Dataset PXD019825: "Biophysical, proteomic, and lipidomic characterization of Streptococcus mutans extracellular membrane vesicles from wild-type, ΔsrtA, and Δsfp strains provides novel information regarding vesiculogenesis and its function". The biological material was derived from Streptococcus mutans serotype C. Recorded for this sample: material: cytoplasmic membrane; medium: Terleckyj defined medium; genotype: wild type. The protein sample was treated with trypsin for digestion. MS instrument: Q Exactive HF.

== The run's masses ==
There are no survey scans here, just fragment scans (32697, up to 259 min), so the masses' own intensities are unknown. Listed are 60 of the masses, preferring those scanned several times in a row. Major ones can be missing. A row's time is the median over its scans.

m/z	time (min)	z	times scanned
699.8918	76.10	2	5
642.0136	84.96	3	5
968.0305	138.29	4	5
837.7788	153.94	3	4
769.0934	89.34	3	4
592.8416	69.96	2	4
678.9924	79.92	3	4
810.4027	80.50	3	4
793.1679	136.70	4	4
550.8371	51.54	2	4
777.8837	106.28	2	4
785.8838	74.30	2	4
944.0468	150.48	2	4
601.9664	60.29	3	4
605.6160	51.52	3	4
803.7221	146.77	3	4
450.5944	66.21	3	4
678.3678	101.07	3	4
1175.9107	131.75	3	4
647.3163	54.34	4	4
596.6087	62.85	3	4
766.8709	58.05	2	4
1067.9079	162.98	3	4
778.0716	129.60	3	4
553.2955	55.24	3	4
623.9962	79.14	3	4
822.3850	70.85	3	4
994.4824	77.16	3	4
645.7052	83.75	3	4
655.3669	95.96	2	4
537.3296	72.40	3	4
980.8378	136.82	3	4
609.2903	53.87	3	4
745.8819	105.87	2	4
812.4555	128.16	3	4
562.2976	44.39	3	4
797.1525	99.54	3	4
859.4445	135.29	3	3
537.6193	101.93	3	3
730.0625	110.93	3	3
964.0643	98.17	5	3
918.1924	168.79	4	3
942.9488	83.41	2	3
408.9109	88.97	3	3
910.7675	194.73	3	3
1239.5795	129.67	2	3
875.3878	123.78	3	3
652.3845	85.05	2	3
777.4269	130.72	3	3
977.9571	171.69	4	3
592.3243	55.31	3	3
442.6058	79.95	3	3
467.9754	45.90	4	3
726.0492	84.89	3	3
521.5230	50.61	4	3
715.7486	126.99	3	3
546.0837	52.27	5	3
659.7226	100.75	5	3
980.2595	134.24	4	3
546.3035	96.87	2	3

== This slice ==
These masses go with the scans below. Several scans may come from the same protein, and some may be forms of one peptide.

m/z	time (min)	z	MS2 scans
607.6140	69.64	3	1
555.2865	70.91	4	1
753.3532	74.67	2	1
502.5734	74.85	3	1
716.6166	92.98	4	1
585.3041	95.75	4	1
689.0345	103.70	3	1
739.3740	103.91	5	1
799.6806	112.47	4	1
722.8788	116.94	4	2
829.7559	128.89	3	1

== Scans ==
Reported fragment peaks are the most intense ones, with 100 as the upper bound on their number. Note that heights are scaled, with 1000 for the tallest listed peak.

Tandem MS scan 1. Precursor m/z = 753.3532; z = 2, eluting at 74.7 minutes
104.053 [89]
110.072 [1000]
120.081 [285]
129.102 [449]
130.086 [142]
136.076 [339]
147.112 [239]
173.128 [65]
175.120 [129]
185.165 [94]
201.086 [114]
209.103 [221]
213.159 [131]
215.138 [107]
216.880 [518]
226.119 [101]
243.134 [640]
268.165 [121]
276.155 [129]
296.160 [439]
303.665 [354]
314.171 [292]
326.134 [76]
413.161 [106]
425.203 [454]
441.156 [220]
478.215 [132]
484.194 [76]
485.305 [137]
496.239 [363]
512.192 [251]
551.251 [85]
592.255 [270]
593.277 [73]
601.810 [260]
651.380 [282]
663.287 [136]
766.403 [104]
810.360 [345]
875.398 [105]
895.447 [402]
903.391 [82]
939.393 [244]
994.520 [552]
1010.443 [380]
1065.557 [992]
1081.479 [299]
Explained peaks:
| m/z | ion |
|---|---|
| 175.120 | y1 |
| 651.380 | y5 |
| 766.403 | y6 |
| 895.447 | y7 |
| 994.520 | y8 |
| 1065.557 | y9 |
| 601.810 | y10²⁺ |
| 441.156 | b4 |
| 512.192 | b5 |
| 413.161 | a4 |
| 484.194 | a5 |
| 104.053 | immonium M |
| 110.072 | immonium H |
| 136.076 | immonium Y |
Possible sequences:
  DGMHAVEDYIISR (confident)
Protein: HD/PDEase domain-containing protein (SMU_719c, Q8DV05)

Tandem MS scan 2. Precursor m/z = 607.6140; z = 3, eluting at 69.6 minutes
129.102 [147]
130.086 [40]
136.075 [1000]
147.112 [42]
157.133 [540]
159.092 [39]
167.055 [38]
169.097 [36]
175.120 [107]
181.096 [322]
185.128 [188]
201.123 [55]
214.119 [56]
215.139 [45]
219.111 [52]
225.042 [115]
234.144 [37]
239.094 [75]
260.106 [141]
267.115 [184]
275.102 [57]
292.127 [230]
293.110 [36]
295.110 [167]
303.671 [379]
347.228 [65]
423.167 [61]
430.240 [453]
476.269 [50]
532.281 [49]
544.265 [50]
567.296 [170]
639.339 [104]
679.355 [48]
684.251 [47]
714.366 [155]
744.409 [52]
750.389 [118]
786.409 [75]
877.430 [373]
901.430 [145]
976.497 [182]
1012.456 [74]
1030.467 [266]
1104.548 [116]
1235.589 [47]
Explained peaks:
| m/z | ion |
|---|---|
| 175.120 | y1 |
| 430.240 | y4 |
| 567.296 | y5 |
| 714.366 | y6 |
| 877.430 | y7 |
| 976.497 | y8 |
| 1104.548 | y9 |
| 1235.589 | y10 |
| 292.127 | b2 |
| 423.167 | b3 |
| 544.265 | y9-NH3²⁺ |
| 275.102 | b2-NH3 |
| 169.097 | internal PA |
| 260.106 | internal QM |
| 267.115 | internal MY-CO |
| 295.110 | internal MY |
| 136.075 | immonium Y |
Possible sequences:
  YQMYMQVYFHPASR (confident)
Protein: HD/PDEase domain-containing protein (SMU_719c, Q8DV05)

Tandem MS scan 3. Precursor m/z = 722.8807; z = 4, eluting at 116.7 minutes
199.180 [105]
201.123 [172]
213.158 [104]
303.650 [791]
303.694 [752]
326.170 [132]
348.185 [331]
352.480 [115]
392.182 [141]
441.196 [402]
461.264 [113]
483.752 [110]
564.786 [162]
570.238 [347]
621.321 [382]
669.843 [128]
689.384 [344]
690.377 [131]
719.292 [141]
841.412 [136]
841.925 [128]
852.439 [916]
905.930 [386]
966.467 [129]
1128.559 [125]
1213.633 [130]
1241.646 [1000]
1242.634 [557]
Explained peaks:
| m/z | ion |
|---|---|
| 348.185 | y3 |
| 461.264 | y4 |
| 689.384 | y6 |
| 852.439 | y7 |
| 1128.559 | b9 |
| 564.786 | b9²⁺ |
| 1241.646 | b10 |
| 621.321 | b10²⁺ |
| 669.843 | b11²⁺ |
| 841.412 | b14²⁺ |
| 905.930 | b15²⁺ |
| 1213.633 | a10 |
| 326.170 | internal PVE |
| 441.196 | internal PVED |
| 570.238 | internal PVEDE |
Possible sequences:
  VFRDPVHNYIPVEDELIYDLINSK (fairly confident)
Protein: HD/PDEase domain-containing protein (SMU_719c, Q8DV05)

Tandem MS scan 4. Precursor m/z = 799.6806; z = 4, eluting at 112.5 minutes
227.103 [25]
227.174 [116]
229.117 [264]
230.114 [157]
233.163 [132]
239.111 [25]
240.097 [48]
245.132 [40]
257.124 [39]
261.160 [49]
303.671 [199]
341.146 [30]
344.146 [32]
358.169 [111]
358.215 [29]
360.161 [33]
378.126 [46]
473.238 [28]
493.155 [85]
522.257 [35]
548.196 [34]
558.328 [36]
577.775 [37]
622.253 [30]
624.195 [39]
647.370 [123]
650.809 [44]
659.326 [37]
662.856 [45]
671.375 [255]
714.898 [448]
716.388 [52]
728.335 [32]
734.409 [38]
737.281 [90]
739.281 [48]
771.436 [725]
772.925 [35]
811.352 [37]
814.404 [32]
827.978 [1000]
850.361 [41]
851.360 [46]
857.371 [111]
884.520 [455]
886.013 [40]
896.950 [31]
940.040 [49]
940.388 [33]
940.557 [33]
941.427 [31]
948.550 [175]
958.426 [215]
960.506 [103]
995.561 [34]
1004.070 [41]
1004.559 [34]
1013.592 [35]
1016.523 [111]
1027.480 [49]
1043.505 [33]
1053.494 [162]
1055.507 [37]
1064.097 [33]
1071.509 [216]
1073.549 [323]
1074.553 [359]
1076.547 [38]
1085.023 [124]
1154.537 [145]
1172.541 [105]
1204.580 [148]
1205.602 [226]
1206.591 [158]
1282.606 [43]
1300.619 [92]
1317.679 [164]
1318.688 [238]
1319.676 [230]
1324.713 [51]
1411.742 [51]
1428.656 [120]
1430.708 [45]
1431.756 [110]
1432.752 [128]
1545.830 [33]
Explained peaks:
| m/z | ion |
|---|---|
| 558.328 | y9²⁺ |
| 671.375 | y11²⁺ |
| 714.898 | y12²⁺ |
| 771.436 | y13²⁺ |
| 827.978 | y14²⁺ |
| 884.520 | y15²⁺ |
| 948.550 | y16²⁺ |
| 261.160 | b2 |
| 728.335 | b6 |
| 857.371 | b7 |
| 958.426 | b8 |
| 1071.509 | b9 |
| 1300.619 | b11 |
| 650.809 | b11²⁺ |
| 1428.656 | b12 |
| 1324.713 | y11-NH3 |
| 662.856 | y11-NH3²⁺ |
| 1411.742 | y12-NH3 |
| 940.040 | y16-NH3²⁺ |
| 1004.070 | y17-NH3²⁺ |
| 1053.494 | b9-H2O |
| 1154.537 | b10-H2O |
| 577.775 | b10-H2O²⁺ |
| 1282.606 | b11-H2O |
| 233.163 | a2 |
| 227.103 | internal PE |
| 227.174 | internal II |
| 230.114 | internal TQ |
| 257.124 | internal QQ |
| 358.169 | internal TQQ |
Possible sequences:
  LFDTNHETITQQIILSPETEINTILRR (confident)
Protein: HD/PDEase domain-containing protein (SMU_719c, Q8DV05)

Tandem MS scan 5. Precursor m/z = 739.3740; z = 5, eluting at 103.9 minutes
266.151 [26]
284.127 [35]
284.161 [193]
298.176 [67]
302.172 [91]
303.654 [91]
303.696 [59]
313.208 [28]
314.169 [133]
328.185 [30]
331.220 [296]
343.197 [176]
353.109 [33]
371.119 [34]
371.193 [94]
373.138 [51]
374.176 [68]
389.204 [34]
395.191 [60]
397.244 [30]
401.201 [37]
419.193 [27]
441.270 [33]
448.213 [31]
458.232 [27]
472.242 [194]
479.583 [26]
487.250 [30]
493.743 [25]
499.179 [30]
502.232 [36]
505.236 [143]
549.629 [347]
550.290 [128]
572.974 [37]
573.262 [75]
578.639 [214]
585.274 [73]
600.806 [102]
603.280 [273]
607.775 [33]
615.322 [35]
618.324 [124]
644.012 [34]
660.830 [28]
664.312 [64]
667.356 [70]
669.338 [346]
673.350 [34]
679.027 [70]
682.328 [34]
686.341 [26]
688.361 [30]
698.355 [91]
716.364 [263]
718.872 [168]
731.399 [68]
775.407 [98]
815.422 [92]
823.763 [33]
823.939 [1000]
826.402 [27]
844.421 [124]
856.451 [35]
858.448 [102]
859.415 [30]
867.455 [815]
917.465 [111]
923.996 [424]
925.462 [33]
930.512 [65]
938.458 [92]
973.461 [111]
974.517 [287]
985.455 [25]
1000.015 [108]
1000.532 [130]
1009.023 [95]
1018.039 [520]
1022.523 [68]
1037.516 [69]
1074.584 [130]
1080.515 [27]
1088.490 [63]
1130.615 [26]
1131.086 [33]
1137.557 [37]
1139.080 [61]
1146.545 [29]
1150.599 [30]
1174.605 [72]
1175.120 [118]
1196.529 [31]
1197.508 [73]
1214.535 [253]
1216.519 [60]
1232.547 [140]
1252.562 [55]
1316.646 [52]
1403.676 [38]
Explained peaks:
| m/z | ion |
|---|---|
| 331.220 | y2 |
| 371.193 | y6²⁺ |
| 493.743 | y9²⁺ |
| 550.290 | y10²⁺ |
| 600.806 | y11²⁺ |
| 669.338 | y12²⁺ |
| 718.872 | y13²⁺ |
| 479.583 | y13³⁺ |
| 775.407 | y14²⁺ |
| 823.939 | y15²⁺ |
| 549.629 | y15³⁺ |
| 867.455 | y16²⁺ |
| 578.639 | y16³⁺ |
| 923.996 | y17²⁺ |
| 974.517 | y18²⁺ |
| 1018.039 | y19²⁺ |
| 679.027 | y19³⁺ |
| 1074.584 | y20²⁺ |
| 1174.605 | y22²⁺ |
| 343.197 | b3 |
| 472.242 | b4 |
| 603.280 | b5 |
| 716.364 | b6 |
| 844.421 | b7 |
| 973.461 | b8 |
| 1088.490 | b9 |
| 1232.547 | b11 |
| 313.208 | y2-H2O |
| 660.830 | y12-NH3²⁺ |
| 815.422 | y15-NH3²⁺ |
| 858.448 | y16-H2O²⁺ |
| 1009.023 | y19-H2O²⁺ |
| 585.274 | b5-H2O |
| 698.355 | b6-H2O |
| 826.402 | b7-H2O |
| 1214.535 | b11-H2O |
| 284.161 | internal LST-H2O |
| 298.176 | internal LSP |
| 302.172 | internal LST |
| 314.169 | internal IAE |
| 374.176 | internal IEM |
| 389.204 | internal STLS |
| 397.244 | internal SPLV |
| 401.201 | internal SIAE |
| 502.232 | internal QIEM |
Possible sequences:
  TQIEMLQEDGSIAELSTLSPLVHTLSGTTHGDRR (confident)
Protein: HD/PDEase domain-containing protein (SMU_719c, Q8DV05)
Probable co-eluting peptide: VLC[+57.0215]ADLLAPEGYGEIIGGSER/3 at m/z 740.37, with y4 448.213, y5 505.236, y6 618.324, y7 731.399, y9 917.465, y11 1137.557

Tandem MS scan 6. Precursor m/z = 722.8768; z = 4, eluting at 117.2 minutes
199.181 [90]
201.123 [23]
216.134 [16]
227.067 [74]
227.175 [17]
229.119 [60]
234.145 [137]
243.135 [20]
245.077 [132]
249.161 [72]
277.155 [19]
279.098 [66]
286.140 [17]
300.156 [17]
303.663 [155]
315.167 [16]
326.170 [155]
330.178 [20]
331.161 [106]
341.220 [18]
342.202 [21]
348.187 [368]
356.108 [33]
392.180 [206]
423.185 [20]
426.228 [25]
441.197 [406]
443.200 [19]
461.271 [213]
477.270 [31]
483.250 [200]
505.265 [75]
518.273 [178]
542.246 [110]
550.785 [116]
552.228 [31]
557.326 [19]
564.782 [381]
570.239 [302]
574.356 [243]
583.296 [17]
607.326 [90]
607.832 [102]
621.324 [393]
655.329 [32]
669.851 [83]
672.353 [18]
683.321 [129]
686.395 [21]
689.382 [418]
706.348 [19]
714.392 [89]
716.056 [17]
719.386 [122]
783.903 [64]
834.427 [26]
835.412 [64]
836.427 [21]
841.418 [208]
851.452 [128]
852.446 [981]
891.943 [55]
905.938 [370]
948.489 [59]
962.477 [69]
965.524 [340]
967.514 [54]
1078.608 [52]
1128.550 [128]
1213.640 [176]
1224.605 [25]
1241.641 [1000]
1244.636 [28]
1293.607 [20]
Same precursor as scan 3. Shared peaks include that scan's b10²⁺, b11²⁺, b14²⁺, b15²⁺, y3, y4, y6 and y7.
Explained peaks:
| m/z | ion |
|---|---|
| 234.145 | y2 |
| 348.187 | y3 |
| 461.271 | y4 |
| 574.356 | y5 |
| 689.382 | y6 |
| 852.446 | y7 |
| 965.524 | y8 |
| 1078.608 | y9 |
| 518.273 | b4 |
| 714.392 | b6 |
| 851.452 | b7 |
| 426.228 | b7²⁺ |
| 483.250 | b8²⁺ |
| 1128.550 | b9 |
| 564.782 | b9²⁺ |
| 1241.641 | b10 |
| 621.324 | b10²⁺ |
| 669.851 | b11²⁺ |
| 719.386 | b12²⁺ |
| 783.903 | b13²⁺ |
| 841.418 | b14²⁺ |
| 905.938 | b15²⁺ |
| 962.477 | b16²⁺ |
| 216.134 | y2-H2O |
| 330.178 | y3-H2O |
| 331.161 | y3-NH3 |
| 557.326 | y5-NH3 |
| 672.353 | y6-NH3 |
| 835.412 | y7-NH3 |
| 834.427 | b7-NH3 |
| 1224.605 | b10-NH3 |
| 686.395 | a6 |
| 1213.640 | a10 |
| 199.181 | internal LI-CO |
| 201.123 | internal VE-CO |
| 227.067 | internal ED-H2O |
| 227.175 | internal LI |
| 229.119 | internal VE |
| 243.135 | internal EL |
| 245.077 | internal ED |
| 249.161 | internal YI-CO |
| 277.155 | internal YI |
| 279.098 | internal YD |
| 315.167 | internal INS |
| 326.170 | internal PVE |
| 341.220 | internal LIN |
| 342.202 | internal DLI |
| 392.180 | internal IYD |
| 441.197 | internal PVED |
| 505.265 | internal LIYD |
| 570.239 | internal PVEDE |
| 683.321 | internal PVEDEL |
Possible sequences:
  VFRDPVHNYIPVEDELIYDLINSK (confident)
Protein: HD/PDEase domain-containing protein (SMU_719c, Q8DV05)

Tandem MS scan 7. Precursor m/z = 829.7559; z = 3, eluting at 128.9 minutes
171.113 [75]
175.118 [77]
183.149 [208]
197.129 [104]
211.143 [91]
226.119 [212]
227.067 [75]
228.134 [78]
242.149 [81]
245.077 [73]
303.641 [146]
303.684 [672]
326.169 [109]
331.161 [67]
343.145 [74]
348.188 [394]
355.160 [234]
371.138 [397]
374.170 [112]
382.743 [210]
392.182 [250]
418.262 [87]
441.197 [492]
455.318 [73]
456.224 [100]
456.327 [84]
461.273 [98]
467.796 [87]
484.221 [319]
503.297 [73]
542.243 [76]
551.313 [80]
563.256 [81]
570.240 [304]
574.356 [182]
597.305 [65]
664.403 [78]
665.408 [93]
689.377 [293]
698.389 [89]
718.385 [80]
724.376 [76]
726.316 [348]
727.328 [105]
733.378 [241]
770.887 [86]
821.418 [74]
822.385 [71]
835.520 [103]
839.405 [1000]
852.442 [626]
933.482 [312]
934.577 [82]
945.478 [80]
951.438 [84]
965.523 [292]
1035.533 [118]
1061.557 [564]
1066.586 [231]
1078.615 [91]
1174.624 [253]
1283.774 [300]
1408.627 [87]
Explained peaks:
| m/z | ion |
|---|---|
| 348.188 | y3 |
| 461.273 | y4 |
| 574.356 | y5 |
| 689.377 | y6 |
| 852.442 | y7 |
| 965.523 | y8 |
| 1078.615 | y9 |
| 563.256 | b5 |
| 726.316 | b6 |
| 839.405 | b7 |
| 1035.533 | b9 |
| 1408.627 | b12 |
| 331.161 | y3-NH3 |
| 822.385 | b7-NH3 |
| 326.169 | internal PVE |
| 392.182 | internal IYD |
| 441.197 | internal PVED |
| 570.240 | internal PVEDE |
| 724.376 | internal PVHNYI |
Possible sequences:
  DPVHNYIPVEDELIYDLINSK isolated at M+1 (confident)
Protein: HD/PDEase domain-containing protein (SMU_719c, Q8DV05)

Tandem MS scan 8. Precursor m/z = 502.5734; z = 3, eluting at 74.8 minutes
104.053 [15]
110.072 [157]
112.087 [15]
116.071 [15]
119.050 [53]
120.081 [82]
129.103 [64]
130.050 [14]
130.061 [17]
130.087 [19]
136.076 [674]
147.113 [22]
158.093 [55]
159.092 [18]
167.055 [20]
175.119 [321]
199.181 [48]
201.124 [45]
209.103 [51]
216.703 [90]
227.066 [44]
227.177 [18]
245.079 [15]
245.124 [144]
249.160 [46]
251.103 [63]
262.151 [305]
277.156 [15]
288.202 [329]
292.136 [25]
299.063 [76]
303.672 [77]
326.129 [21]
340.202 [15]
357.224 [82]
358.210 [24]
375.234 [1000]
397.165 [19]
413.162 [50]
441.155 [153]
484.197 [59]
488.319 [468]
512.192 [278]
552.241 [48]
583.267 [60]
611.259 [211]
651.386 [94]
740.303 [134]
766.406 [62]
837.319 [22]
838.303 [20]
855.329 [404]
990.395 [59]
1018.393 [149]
Same neutral mass as scan 1, at another charge and at about the same time. The peaks in common include scan 1's b4, b5, y1, y5 and y6.
Explained peaks:
| m/z | ion |
|---|---|
| 175.119 | y1 |
| 262.151 | y2 |
| 375.234 | y3 |
| 488.319 | y4 |
| 651.386 | y5 |
| 766.406 | y6 |
| 441.155 | b4 |
| 512.192 | b5 |
| 611.259 | b6 |
| 740.303 | b7 |
| 855.329 | b8 |
| 1018.393 | b9 |
| 158.093 | y1-NH3 |
| 245.124 | y2-NH3 |
| 357.224 | y3-H2O |
| 358.210 | y3-NH3 |
| 837.319 | b8-H2O |
| 413.162 | a4 |
| 484.197 | a5 |
| 583.267 | a6 |
| 990.395 | a9 |
| 199.181 | internal II-CO |
| 201.124 | internal IS |
| 209.103 | internal HA |
| 227.066 | internal ED-H2O |
| 227.177 | internal II |
| 245.079 | internal ED |
| 249.160 | internal YI-CO |
| 277.156 | internal YI |
| 326.129 | internal GMH |
| 397.165 | internal GMHA |
| 104.053 | immonium M |
| 110.072 | immonium H |
| 112.087 | immonium R-NH3 |
| 136.076 | immonium Y |
Possible sequences:
  DGMHAVEDYIISR (confident)
Protein: HD/PDEase domain-containing protein (SMU_719c, Q8DV05)

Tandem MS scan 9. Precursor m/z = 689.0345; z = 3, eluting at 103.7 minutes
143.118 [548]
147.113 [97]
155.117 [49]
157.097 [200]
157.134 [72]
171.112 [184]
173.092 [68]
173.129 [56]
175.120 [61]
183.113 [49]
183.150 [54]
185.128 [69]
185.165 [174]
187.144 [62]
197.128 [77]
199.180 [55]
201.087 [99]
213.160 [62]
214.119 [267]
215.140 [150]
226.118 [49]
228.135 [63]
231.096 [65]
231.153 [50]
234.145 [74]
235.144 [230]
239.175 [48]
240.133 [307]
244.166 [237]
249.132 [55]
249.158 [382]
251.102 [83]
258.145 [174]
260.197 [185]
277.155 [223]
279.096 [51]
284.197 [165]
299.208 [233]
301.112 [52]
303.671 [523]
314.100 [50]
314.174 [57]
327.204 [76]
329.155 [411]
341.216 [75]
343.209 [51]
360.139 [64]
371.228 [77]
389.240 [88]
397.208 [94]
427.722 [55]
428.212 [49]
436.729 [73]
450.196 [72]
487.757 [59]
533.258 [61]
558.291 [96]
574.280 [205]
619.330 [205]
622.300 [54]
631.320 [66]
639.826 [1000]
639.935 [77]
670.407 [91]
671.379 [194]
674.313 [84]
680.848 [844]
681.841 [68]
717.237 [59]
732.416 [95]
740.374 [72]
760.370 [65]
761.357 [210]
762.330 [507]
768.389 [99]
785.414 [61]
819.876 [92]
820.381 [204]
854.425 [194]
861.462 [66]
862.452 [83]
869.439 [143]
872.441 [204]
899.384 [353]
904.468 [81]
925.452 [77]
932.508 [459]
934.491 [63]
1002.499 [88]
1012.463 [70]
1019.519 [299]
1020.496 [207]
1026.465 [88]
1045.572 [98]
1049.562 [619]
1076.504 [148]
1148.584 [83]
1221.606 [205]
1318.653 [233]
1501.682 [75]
Explained peaks:
| m/z | ion |
|---|---|
| 260.197 | y2 |
| 389.240 | y3 |
| 619.330 | y5 |
| 732.416 | y6 |
| 861.462 | y7 |
| 932.508 | y8 |
| 1045.572 | y9 |
| 558.291 | b5 |
| 671.379 | b6 |
| 785.414 | b7 |
| 872.441 | b8 |
| 436.729 | b8²⁺ |
| 1019.519 | b9 |
| 371.228 | y3-H2O |
| 768.389 | b7-NH3 |
| 854.425 | b8-H2O |
| 427.722 | b8-H2O²⁺ |
| 428.212 | b8-NH3²⁺ |
| 1002.499 | b9-NH3 |
Possible sequences:
  KTQAEINSFLAELTEEKL isolated at M+1 (confident)
Protein: Thioredoxin family protein (IGS65_008785, A0AAX1K1X4)

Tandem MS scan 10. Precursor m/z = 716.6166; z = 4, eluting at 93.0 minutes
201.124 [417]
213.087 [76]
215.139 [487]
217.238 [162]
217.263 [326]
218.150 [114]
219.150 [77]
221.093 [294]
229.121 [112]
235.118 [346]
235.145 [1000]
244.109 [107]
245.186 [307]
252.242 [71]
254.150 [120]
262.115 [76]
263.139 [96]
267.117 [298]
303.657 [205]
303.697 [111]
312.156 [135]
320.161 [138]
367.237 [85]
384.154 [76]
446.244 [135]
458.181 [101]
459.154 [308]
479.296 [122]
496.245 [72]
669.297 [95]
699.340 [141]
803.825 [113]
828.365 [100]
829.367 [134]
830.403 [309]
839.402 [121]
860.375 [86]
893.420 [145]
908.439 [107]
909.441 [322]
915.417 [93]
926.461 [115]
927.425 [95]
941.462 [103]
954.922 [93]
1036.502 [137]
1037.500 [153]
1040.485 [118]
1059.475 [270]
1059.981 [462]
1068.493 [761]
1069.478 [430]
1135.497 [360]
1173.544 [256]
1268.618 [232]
Explained peaks: no assignments
Possible sequences: no confident match

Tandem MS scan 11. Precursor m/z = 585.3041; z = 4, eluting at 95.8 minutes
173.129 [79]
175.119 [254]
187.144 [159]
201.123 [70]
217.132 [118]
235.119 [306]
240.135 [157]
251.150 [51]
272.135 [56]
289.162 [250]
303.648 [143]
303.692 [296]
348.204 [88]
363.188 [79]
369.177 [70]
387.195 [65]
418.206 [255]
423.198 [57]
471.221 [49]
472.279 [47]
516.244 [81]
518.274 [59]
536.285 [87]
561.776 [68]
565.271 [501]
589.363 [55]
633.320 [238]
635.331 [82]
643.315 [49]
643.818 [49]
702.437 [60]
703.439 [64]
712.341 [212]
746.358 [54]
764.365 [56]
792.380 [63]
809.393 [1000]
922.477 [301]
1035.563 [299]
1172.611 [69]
Explained peaks:
| m/z | ion |
|---|---|
| 175.119 | y1 |
| 289.162 | y2 |
| 418.206 | y3 |
| 565.271 | y4 |
| 712.341 | y5 |
| 809.393 | y6 |
| 922.477 | y7 |
| 1035.563 | y8 |
| 518.274 | y8²⁺ |
| 1172.611 | y9 |
| 635.331 | y10²⁺ |
| 272.135 | y2-NH3 |
| 792.380 | y6-NH3 |
| 240.135 | b2-H2O |
| 369.177 | b3-H2O |
| 516.244 | b4-H2O |
| 764.365 | b6-H2O |
| 643.315 | b11-H2O²⁺ |
| 173.129 | internal TV-CO |
| 201.123 | internal TV |
| 235.119 | internal PH |
| 251.150 | internal HL |
| 348.204 | internal PHL |
| 423.198 | internal TSPH |
| 643.818 | b11-H2O²⁺ isotope |
Possible sequences:
  EKEFFTVTSPHLIPFFENR (confident)
Protein: HD/PDEase domain-containing protein (SMU_719c, Q8DV05)

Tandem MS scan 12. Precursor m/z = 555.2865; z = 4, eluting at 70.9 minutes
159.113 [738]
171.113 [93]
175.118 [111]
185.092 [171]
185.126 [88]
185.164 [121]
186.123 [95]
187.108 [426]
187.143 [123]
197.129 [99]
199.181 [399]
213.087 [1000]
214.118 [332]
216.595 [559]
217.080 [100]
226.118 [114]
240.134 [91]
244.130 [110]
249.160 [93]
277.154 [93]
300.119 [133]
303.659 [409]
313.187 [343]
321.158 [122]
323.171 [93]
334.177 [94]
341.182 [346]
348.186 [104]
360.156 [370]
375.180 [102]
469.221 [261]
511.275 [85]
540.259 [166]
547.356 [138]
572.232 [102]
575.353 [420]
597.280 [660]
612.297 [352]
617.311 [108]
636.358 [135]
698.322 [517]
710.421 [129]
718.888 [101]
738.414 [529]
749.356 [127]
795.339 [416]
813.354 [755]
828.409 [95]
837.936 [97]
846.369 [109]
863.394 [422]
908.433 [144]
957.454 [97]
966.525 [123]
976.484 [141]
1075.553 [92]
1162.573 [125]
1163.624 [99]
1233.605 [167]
Explained peaks:
| m/z | ion |
|---|---|
| 348.186 | y3 |
| 612.297 | y5 |
| 749.356 | y6 |
| 375.180 | y6²⁺ |
| 863.394 | y7 |
| 976.484 | y8 |
| 1075.553 | y9 |
| 1162.573 | y10 |
| 1233.605 | y11 |
| 617.311 | y11²⁺ |
| 187.108 | b2 |
| 244.130 | y2-NH3 |
| 846.369 | y7-NH3 |
| 828.409 | y15-NH3²⁺ |
| 159.113 | a2 |
| 300.119 | internal SPD |
| 341.182 | internal PDK |
| 360.156 | internal PDF |
| 572.232 | internal PDFPD |
Possible sequences:
  VSPDFPDKVASVINHTYSNK (fairly confident)
Protein: HD/PDEase domain-containing protein (SMU_719c, Q8DV05)
Probable co-eluting peptide: KLGYIYLDTGAMYR/3 at m/z 555.29, with y1 175.118, y3 469.221, y4 540.259, b5 575.353, y5 597.280, y6 698.322, b6 738.414, y7 813.354, b8 966.525

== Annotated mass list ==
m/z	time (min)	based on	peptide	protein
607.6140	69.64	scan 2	YQMYMQVYFHPASR	HD/PDEase domain-containing protein (Q8DV05)
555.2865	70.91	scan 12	VSPDFPDKVASVINHTYSNK	HD/PDEase domain-containing protein (Q8DV05)
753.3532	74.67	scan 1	DGMHAVEDYIISR	HD/PDEase domain-containing protein (Q8DV05)
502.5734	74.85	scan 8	DGMHAVEDYIISR	HD/PDEase domain-containing protein (Q8DV05)
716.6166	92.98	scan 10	unlabelled	-
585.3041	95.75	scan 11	EKEFFTVTSPHLIPFFENR	HD/PDEase domain-containing protein (Q8DV05)
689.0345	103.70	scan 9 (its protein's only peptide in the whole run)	KTQAEINSFLAELTEEKL isolated at M+1	Thioredoxin family protein (A0AAX1K1X4) (rests on one peptide)
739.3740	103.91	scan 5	TQIEMLQEDGSIAELSTLSPLVHTLSGTTHGDRR	HD/PDEase domain-containing protein (Q8DV05)
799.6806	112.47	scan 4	LFDTNHETITQQIILSPETEINTILRR	HD/PDEase domain-containing protein (Q8DV05)
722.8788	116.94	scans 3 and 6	VFRDPVHNYIPVEDELIYDLINSK	HD/PDEase domain-containing protein (Q8DV05)
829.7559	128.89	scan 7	DPVHNYIPVEDELIYDLINSK isolated at M+1	HD/PDEase domain-containing protein (Q8DV05)

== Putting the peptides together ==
- Scans 1, 2, 3, 4, 5, 6, 7, 8, 11 and 12: 8 peptides of HD/PDEase domain-containing protein (SMU_719c, Q8DV05). These scans cover residues 5-28, 108-154, 207-233, 253-271 and 366-399 of its 434 residues.